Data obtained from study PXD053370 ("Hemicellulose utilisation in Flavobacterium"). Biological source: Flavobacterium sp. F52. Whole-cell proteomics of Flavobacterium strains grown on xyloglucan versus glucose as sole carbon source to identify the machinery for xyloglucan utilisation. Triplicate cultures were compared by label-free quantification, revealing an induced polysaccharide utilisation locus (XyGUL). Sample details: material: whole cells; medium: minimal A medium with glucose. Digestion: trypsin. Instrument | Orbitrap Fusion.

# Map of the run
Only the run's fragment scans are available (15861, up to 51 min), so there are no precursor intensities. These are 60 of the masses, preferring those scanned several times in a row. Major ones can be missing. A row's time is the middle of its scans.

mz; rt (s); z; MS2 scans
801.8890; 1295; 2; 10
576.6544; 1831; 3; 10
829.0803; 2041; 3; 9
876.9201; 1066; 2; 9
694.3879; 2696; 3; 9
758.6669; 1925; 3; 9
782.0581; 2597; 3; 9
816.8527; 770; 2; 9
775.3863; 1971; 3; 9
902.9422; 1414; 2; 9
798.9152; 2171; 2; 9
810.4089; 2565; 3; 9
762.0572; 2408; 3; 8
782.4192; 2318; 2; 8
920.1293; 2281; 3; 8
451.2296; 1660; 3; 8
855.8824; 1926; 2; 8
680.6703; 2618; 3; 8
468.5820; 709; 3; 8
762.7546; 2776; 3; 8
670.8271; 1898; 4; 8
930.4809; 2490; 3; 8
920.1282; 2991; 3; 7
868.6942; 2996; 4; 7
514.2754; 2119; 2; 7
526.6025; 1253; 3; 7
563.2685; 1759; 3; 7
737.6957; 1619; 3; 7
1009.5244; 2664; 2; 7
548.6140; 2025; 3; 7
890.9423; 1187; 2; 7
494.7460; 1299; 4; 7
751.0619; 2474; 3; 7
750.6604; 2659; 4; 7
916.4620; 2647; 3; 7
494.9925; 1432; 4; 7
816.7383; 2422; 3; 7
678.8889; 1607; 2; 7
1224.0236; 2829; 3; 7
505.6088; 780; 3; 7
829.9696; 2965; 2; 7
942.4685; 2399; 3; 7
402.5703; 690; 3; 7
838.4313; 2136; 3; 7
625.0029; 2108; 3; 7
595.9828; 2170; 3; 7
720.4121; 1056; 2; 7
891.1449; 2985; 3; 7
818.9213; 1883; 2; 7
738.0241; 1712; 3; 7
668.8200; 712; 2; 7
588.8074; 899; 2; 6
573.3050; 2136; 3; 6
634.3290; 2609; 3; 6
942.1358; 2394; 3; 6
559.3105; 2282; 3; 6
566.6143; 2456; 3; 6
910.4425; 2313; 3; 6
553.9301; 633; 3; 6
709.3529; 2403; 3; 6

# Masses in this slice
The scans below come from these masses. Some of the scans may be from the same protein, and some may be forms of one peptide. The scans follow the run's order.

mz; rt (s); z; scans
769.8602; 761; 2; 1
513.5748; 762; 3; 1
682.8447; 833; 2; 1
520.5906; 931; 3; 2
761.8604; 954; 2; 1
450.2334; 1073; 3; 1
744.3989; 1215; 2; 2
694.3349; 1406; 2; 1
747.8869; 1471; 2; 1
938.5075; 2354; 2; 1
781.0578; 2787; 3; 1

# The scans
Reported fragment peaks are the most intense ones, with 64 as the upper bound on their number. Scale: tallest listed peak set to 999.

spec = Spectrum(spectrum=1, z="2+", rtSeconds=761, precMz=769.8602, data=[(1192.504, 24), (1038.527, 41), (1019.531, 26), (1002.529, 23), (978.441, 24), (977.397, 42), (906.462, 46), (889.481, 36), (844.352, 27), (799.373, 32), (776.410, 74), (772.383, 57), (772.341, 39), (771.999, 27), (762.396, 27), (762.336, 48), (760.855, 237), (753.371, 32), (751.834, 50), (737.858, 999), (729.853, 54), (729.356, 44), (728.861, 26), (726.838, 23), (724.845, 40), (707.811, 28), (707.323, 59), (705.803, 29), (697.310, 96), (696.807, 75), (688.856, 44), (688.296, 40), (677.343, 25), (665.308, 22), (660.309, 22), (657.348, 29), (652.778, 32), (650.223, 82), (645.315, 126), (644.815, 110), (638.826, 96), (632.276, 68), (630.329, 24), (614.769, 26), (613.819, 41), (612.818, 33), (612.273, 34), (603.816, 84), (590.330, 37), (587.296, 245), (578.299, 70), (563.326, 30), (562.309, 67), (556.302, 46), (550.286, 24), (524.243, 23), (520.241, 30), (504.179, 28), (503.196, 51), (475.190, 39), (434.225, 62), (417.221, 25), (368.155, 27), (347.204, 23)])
ID: SYDHM[+15.9949]LVDKSAEK
Certainty: firm, 99%
Protein: Small ribosomal subunit protein uS10 (rpsJ, A0ABY0LZJ7, Flavobacterium anhuiense)
Fragment assignments:
y4 434.225
y5 562.309
y6 677.343
y7 776.410
y8 889.481
y10^2 587.296
y11^2 644.815
b4 503.196
b5 650.223
b8 977.397
b10 1192.504
b11^2 632.276
b12^2 696.807
y6-17 660.309
y10-18^2 578.299
b7-18 844.352
b12-17^2 688.296
a4 475.190
p-64^2 737.858
p-18^2 760.855
y11^2 M+1 645.315
b12^2 M+1 697.310

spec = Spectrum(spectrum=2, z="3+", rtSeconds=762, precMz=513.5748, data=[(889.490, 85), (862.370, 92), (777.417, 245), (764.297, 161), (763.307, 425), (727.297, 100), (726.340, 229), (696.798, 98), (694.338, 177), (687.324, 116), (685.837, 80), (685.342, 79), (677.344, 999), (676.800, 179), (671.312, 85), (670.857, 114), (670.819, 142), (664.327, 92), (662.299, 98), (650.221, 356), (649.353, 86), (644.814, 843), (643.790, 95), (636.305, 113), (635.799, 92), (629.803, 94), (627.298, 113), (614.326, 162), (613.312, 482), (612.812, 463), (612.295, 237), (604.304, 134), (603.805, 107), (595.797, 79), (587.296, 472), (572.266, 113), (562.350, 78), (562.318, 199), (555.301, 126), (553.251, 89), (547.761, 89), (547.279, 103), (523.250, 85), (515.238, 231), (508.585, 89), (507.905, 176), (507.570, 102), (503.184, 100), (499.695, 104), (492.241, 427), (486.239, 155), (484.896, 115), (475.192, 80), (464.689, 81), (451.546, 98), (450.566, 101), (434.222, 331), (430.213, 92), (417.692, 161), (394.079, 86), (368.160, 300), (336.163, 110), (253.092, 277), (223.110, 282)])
The same neutral mass as scan 1, in a different charge state and at about the same time. Shared peaks include scan 1's b5, b12^2, y4, y5, y6, y8, y10^2 and y11^2.
ID: SYDHM[+15.9949]LVDKSAEK
Certainty: firm, 99%
Protein: Small ribosomal subunit protein uS10 (rpsJ, A0ABY0LZJ7, Flavobacterium anhuiense)
Fragment assignments:
y4 434.222
y5 562.318
y6 677.344
y8 889.490
y10^2 587.296
y11^2 644.814
y11^3 430.213
y12^2 726.340
b4 503.184
b5 650.221
b6 763.307
b7 862.370
b9^2 553.251
b12^2 696.798
y10-64^2 555.301
y11-64^2 612.812
y11-18^2 635.799
y11-17^2 636.305
y12-64^2 694.338
a2 223.110
a4 475.192
p-64^3 492.241
p-18^3 507.570
p-17^3 507.905
internal DH 253.092
y11-64^2 M+1 613.312

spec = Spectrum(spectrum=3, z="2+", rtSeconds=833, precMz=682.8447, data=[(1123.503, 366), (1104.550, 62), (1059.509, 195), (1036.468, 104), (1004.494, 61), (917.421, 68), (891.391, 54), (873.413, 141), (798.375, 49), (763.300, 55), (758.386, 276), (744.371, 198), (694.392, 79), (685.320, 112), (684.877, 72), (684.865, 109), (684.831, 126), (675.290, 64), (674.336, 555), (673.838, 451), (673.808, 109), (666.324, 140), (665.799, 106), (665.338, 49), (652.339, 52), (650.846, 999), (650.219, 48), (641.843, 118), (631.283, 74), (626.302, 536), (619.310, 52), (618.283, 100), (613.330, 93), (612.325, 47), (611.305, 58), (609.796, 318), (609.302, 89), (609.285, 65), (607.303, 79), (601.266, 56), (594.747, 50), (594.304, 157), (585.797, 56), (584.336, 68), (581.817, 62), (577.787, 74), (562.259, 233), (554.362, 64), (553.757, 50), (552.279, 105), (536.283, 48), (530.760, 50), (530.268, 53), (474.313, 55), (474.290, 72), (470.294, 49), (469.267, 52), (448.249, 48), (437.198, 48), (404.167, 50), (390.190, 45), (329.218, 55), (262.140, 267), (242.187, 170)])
ID: LKSYDHM[+15.9949]LVDK
Certainty: firm, 99%
Protein: Small ribosomal subunit protein uS10 (rpsJ, A0ABY0LZJ7, Flavobacterium anhuiense)
Fragment assignments:
y2 262.140
y4 474.290
y6 758.386
y7 873.413
y8 1036.468
y9 1123.503
y9^2 562.259
y10^2 626.302
b2 242.187
b3 329.218
b5 607.303
b6 744.371
b7 891.391
b8 1004.494
b9^2 552.279
b10^2 609.796
y6-64 694.392
y9-64 1059.509
y10-64^2 594.304
b7-18^2 437.198
p-64^2 650.846
p-18^2 673.838
p-17^2 674.336

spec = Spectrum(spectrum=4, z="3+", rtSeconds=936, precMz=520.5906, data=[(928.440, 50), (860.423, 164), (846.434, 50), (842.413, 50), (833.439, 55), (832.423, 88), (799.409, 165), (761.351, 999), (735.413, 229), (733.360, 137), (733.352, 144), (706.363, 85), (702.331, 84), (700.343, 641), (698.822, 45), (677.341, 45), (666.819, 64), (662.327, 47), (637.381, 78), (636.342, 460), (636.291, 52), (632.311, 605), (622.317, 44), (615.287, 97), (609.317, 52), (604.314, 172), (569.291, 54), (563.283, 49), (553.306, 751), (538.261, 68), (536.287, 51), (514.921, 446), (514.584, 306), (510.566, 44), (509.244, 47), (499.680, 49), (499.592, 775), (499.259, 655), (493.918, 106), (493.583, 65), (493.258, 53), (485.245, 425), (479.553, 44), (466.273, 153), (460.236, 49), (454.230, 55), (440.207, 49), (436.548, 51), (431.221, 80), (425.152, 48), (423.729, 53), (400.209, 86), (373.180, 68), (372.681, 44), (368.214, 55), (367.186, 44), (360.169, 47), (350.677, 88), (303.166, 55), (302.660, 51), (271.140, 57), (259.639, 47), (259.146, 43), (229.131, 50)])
ID: AREQFEVM[+15.9949]SYKR
Certainty: firm, 99%
Protein: Small ribosomal subunit protein uS10 (rpsJ, A0ABY0LZJ7, Flavobacterium anhuiense)
Fragment assignments:
y3 466.273
y4 553.306
y5 700.343
y5^2 350.677
y6 799.409
y6^2 400.209
y7 928.440
y8^2 538.261
y10^2 666.819
b4 485.245
b5 632.311
b6 761.351
b7 860.423
y4-17 536.287
y5-64 636.342
y6-64 735.413
b5-17 615.287
b7-18 842.413
a5 604.314
a6 733.360
a7 832.423
p-64^3 499.259
p-18^3 514.584
p-17^3 514.921
p-64^3 M+1 499.592

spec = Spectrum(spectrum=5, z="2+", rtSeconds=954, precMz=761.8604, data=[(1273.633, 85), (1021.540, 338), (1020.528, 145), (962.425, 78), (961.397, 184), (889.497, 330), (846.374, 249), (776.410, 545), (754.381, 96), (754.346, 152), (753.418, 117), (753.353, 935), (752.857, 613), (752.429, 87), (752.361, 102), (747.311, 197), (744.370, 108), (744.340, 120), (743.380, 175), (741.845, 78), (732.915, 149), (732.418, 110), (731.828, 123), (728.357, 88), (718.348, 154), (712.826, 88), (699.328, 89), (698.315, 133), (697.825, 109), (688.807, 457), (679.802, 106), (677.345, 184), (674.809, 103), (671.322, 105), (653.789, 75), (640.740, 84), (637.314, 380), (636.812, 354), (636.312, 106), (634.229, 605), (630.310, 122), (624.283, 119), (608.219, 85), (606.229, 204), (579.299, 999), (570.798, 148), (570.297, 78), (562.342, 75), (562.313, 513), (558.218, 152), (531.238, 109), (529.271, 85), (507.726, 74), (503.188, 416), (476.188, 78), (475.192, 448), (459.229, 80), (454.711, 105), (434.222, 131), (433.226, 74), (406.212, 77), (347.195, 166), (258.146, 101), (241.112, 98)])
Relative to scan 2, this peptide measures about 16.00 Da lighter. Shared peaks include scan 2's b4, y4, y5, y6 and y8. Moved by the same mass, divided by the ion's charge: scan 2's b5 to 634.229, b6 to 747.311, b7 to 846.374, b12^2 to 688.807, y10^2 to 579.299.
ID: SYDHMLVDKSAEK
Certainty: firm, 99%
Protein: Small ribosomal subunit protein uS10 (rpsJ, A0ABY0LZJ7, Flavobacterium anhuiense)
Fragment assignments:
y3 347.195
y4 434.222
y5 562.313
y6 677.345
y7 776.410
y8 889.497
y9 1020.528
y10^2 579.299
y11^2 636.812
y12^2 718.348
b4 503.188
b5 634.229
b6 747.311
b7 846.374
b8 961.397
b11^2 624.283
b12^2 688.807
y2-18 258.146
y10-18^2 570.297
y10-17^2 570.798
b12-18^2 679.802
a4 475.192
a5 606.229
p-18^2 752.857
p-17^2 753.353
y11^2 M+1 637.314

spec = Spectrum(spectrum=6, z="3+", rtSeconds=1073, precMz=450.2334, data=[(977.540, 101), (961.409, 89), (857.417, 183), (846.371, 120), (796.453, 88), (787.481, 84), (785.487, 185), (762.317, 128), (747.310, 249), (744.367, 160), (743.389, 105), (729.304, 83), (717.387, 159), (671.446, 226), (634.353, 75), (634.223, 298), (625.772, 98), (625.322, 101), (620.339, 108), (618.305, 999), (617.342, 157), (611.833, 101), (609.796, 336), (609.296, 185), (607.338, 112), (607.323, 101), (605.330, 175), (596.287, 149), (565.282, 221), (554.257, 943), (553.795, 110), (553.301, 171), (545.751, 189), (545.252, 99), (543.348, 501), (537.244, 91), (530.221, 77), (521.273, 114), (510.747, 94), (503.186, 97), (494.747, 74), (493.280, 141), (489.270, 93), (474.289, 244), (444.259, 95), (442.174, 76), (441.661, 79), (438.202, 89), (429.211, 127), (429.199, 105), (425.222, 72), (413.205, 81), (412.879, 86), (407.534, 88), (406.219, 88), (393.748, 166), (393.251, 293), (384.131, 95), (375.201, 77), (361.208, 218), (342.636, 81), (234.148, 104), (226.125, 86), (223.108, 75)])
Relative to scan 3, this peptide measures about 16.00 Da lighter. Recurring here: scan 3's b6 and y4. Moved by the same mass, divided by the ion's charge: scan 3's y7 to 857.417, y9^2 to 554.257, y10^2 to 618.305.
ID: LKSYDHMLVDK
Certainty: firm, 99%
Protein: Small ribosomal subunit protein uS10 (rpsJ, A0ABY0LZJ7, Flavobacterium anhuiense)
Fragment assignments:
y3 361.208
y4 474.289
y5 605.330
y7 857.417
y7^2 429.211
y8^2 510.747
y9^2 554.257
y10^2 618.305
b6 744.367
b7^2 438.202
b8^2 494.747
y9-18^2 545.252
y9-17^2 545.751
y10-18^2 609.296
y10-17^2 609.796
b7-18^2 429.199
internal DHM 384.131
internal SYDH 503.186

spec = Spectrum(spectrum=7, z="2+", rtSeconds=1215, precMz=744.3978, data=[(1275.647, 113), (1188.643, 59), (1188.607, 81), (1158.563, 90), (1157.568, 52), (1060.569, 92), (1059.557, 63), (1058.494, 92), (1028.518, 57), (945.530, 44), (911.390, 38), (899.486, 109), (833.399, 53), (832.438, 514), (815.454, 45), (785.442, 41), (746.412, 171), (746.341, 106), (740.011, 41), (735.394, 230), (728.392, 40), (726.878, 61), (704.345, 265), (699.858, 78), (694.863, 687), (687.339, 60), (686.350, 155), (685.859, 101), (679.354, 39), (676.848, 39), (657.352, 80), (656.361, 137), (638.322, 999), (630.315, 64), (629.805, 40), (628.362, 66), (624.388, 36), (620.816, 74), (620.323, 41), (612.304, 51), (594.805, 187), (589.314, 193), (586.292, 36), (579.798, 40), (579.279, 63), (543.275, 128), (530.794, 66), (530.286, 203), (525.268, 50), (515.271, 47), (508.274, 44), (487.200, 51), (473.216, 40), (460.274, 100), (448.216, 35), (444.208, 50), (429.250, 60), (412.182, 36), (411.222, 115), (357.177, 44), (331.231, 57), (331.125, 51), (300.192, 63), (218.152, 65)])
ID: VLSENIKDEELAK
Certainty: firm, 99%
Protein: a variant or close relative of tRNA--hydroxylase (NU08_1144, A0A444W3Z5, Flavobacterium anhuiense)
Fragment assignments:
y2 218.152
y3 331.231
y4 460.274
y5 589.314
y6 704.345
y7 832.438
y8 945.530
y9 1059.557
y9^2 530.286
y10 1188.607
y10^2 594.805
y11 1275.647
y11^2 638.322
y12^2 694.863
b3 300.192
b5 543.275
b6 656.361
b8 899.486
b9 1028.518
b10 1157.568
b10^2 579.279
y10-17^2 586.292
y11-17^2 629.805
y12-18^2 685.859
y12-17^2 686.350
b4-18 411.222
b5-18 525.268
a6 628.362
p-18^2 735.394
internal SEN 331.125
internal ENI 357.177
internal LSEN 444.208
internal DEEL 487.200

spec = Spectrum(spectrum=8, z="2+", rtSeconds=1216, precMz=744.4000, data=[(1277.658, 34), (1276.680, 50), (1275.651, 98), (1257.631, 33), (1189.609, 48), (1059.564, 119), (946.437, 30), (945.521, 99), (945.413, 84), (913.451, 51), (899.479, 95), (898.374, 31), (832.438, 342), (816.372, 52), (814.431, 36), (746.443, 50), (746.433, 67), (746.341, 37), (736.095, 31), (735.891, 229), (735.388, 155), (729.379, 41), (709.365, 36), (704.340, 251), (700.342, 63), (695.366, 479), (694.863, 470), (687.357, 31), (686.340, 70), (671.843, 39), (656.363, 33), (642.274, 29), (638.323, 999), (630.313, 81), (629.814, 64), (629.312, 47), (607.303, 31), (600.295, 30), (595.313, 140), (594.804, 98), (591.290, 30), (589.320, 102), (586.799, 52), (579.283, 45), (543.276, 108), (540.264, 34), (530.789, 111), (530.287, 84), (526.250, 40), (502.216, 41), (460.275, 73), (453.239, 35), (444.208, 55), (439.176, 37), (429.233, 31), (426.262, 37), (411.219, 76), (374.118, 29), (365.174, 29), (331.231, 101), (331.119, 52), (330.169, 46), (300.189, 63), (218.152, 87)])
The same precursor as scan 7 and at about the same time. Recurring here: scan 7's y7, y8, y9, y9^2, y10^2, y11, y11^2 and y12^2.
ID: VLSENIKDEELAK
Certainty: firm, 99%
Protein: a variant or close relative of tRNA--hydroxylase (NU08_1144, A0A444W3Z5, Flavobacterium anhuiense)
Fragment assignments:
y2 218.152
y3 331.231
y4 460.275
y5 589.320
y6 704.340
y7 832.438
y8 945.521
y9 1059.564
y9^2 530.287
y10^2 594.804
y11 1275.651
y11^2 638.323
y12^2 694.863
b3 300.189
b4 429.233
b5 543.276
b6 656.363
b8 899.479
b10^2 579.283
y6-18 686.340
y7-18 814.431
y11-18 1257.631
y11-18^2 629.312
y11-17^2 629.814
b4-18 411.219
b5-17 526.250
p-18^2 735.388
p-17^2 735.891
internal DEE 374.118
internal LSEN 444.208
internal KDEE 502.216
y9^2 M+1 530.789
y11-17^2 M+1 630.313
y12^2 M+1 695.366

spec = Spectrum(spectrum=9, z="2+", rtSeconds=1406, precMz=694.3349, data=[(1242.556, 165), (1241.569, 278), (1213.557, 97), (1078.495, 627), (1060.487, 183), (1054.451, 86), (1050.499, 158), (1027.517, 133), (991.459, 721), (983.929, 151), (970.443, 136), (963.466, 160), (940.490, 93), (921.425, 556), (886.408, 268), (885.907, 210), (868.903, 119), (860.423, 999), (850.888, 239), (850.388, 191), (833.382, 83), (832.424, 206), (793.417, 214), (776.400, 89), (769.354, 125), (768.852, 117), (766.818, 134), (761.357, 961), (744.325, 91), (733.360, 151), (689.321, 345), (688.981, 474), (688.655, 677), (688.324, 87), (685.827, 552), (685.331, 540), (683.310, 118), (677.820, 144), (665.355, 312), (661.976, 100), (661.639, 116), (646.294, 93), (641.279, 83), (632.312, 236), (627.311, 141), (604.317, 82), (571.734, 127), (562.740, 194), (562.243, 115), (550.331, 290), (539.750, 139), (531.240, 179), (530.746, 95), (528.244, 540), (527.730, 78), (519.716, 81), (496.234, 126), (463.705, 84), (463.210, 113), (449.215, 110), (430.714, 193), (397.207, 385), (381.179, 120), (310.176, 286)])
Against scan 4, the neutral mass is about 172.09 Da lighter. Shared peaks include scan 4's b5, b6 and b7. Shifted by that mass: that scan's y5 to 528.244 (y4 here), y6 to 627.311 (y5 here).
ID: AREQFEVMSYK
Certainty: firm, 99%
Protein: Small ribosomal subunit protein uS10 (rpsJ, A0ABY0LZJ7, Flavobacterium anhuiense)
Fragment assignments:
y2 310.176
y3 397.207
y4 528.244
y5 627.311
b5 632.312
b6 761.357
b6^2 381.179
b7 860.423
b7^2 430.714
b8 991.459
b8^2 496.234
b9 1078.495
b9^2 539.750
b10 1241.569
y7-17 886.408
b6-17 744.325
b9-18 1060.487
b9-18^2 530.746
b9-17^2 531.240
a5 604.317
a6 733.360
a7 832.424
a8 963.466
a9 1050.499
a10 1213.557
p-18^2 685.331
p-17^2 685.827

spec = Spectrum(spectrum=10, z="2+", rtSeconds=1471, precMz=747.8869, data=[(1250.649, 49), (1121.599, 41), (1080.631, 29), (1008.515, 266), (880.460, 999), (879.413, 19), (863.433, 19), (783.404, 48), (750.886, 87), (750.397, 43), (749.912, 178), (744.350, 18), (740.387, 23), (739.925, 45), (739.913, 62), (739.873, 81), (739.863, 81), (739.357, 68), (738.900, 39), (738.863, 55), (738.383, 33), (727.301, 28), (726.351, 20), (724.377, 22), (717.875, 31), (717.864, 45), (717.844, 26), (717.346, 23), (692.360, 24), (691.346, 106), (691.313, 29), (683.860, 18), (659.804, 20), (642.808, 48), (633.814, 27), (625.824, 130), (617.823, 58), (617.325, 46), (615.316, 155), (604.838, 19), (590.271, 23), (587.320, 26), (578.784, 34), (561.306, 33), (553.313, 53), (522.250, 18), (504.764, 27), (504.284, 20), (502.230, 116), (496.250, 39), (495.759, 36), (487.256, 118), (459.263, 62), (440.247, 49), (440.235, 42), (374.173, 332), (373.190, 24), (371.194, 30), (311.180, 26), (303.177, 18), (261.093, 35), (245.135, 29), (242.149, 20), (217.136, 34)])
ID: IMEIQPTELHQR
Certainty: firm, 99%
Protein: Fructose-1,6-bisphosphatase class 1 (fbp, A0A444W0J5, Flavobacterium anhuiense)
Fragment assignments:
y2 303.177
y3 440.235
y4 553.313
y6 783.404
y7 880.460
y8 1008.515
y8^2 504.764
y9 1121.599
y9^2 561.306
y10 1250.649
y10^2 625.824
y11^2 691.346
b2 245.135
b3 374.173
b4 487.256
b5 615.316
y7-17 863.433
y8-18^2 495.759
y8-17^2 496.250
a2 217.136
a4 459.263
a5 587.320
internal IQ 242.149
internal EIQ 371.194
internal IQPT 440.247
internal MEIQ 502.230

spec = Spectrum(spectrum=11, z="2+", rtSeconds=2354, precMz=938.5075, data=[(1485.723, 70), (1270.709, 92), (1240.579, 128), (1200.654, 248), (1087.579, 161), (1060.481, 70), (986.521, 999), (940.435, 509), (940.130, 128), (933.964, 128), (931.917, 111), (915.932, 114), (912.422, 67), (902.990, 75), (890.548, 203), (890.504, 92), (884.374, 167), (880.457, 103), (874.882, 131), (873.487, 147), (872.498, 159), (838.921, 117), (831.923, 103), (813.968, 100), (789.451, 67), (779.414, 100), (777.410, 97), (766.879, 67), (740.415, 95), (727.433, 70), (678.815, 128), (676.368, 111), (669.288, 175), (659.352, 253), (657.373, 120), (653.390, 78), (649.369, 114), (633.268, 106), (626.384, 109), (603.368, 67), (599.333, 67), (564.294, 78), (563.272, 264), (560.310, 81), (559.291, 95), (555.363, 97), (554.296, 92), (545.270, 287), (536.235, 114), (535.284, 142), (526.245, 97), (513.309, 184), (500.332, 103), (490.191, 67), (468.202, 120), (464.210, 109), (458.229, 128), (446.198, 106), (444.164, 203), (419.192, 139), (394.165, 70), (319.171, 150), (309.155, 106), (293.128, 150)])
ID: AYGATVILTPASEGIIGSR
Certainty: good, 90%
Protein: Cysteine synthase (cysM, A0AAC9CWM6, Flavobacterium anhuiense)
Fragment assignments:
y3 319.171
y10 986.521
y11 1087.579
y12 1200.654
y13^2 657.373
y18^2 902.990
b5 464.210
b6 563.272
b7 676.368
b8 789.451
b9 890.504
y11-18^2 535.284
b5-18 446.198
b6-18 545.270
b9-18 872.498

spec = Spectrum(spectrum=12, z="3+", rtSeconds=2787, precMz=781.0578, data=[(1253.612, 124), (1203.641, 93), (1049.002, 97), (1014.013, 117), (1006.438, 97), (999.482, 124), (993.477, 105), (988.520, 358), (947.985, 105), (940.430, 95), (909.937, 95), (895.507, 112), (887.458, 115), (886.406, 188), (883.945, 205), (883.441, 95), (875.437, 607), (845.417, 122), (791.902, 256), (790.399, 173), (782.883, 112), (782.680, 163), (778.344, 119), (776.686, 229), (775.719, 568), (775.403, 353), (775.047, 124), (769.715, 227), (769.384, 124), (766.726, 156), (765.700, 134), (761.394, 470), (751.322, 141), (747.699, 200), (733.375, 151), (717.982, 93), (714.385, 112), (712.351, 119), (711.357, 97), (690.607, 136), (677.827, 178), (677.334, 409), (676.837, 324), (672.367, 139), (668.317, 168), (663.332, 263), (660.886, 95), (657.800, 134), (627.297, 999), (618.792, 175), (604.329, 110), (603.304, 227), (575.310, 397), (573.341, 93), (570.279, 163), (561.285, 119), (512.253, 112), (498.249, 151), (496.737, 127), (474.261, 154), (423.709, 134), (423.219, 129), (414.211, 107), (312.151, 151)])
ID: unknown

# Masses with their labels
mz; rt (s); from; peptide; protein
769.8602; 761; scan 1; SYDHM[+15.9949]LVDKSAEK; rpsJ
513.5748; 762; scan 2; SYDHM[+15.9949]LVDKSAEK; rpsJ
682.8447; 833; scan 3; LKSYDHM[+15.9949]LVDK; rpsJ
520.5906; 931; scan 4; AREQFEVM[+15.9949]SYKR; rpsJ
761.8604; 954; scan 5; SYDHMLVDKSAEK; rpsJ
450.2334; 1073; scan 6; LKSYDHMLVDK; rpsJ
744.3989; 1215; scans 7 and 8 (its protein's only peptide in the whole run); VLSENIKDEELAK; a variant or close relative of tRNA--hydroxylase (A0A444W3Z5) (rests on one peptide)
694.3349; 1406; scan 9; AREQFEVMSYK; rpsJ
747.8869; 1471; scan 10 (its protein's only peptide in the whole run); IMEIQPTELHQR; fbp (rests on one peptide)
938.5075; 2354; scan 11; AYGATVILTPASEGIIGSR; cysM
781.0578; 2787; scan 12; unknown; -

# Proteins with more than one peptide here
- Scans 1, 2, 3, 4, 5, 6 and 9: 4 peptides of Small ribosomal subunit protein uS10 (rpsJ, A0ABY0LZJ7, Flavobacterium anhuiense). These scans cover residues 9-23 and 60-71 of its 101 residues.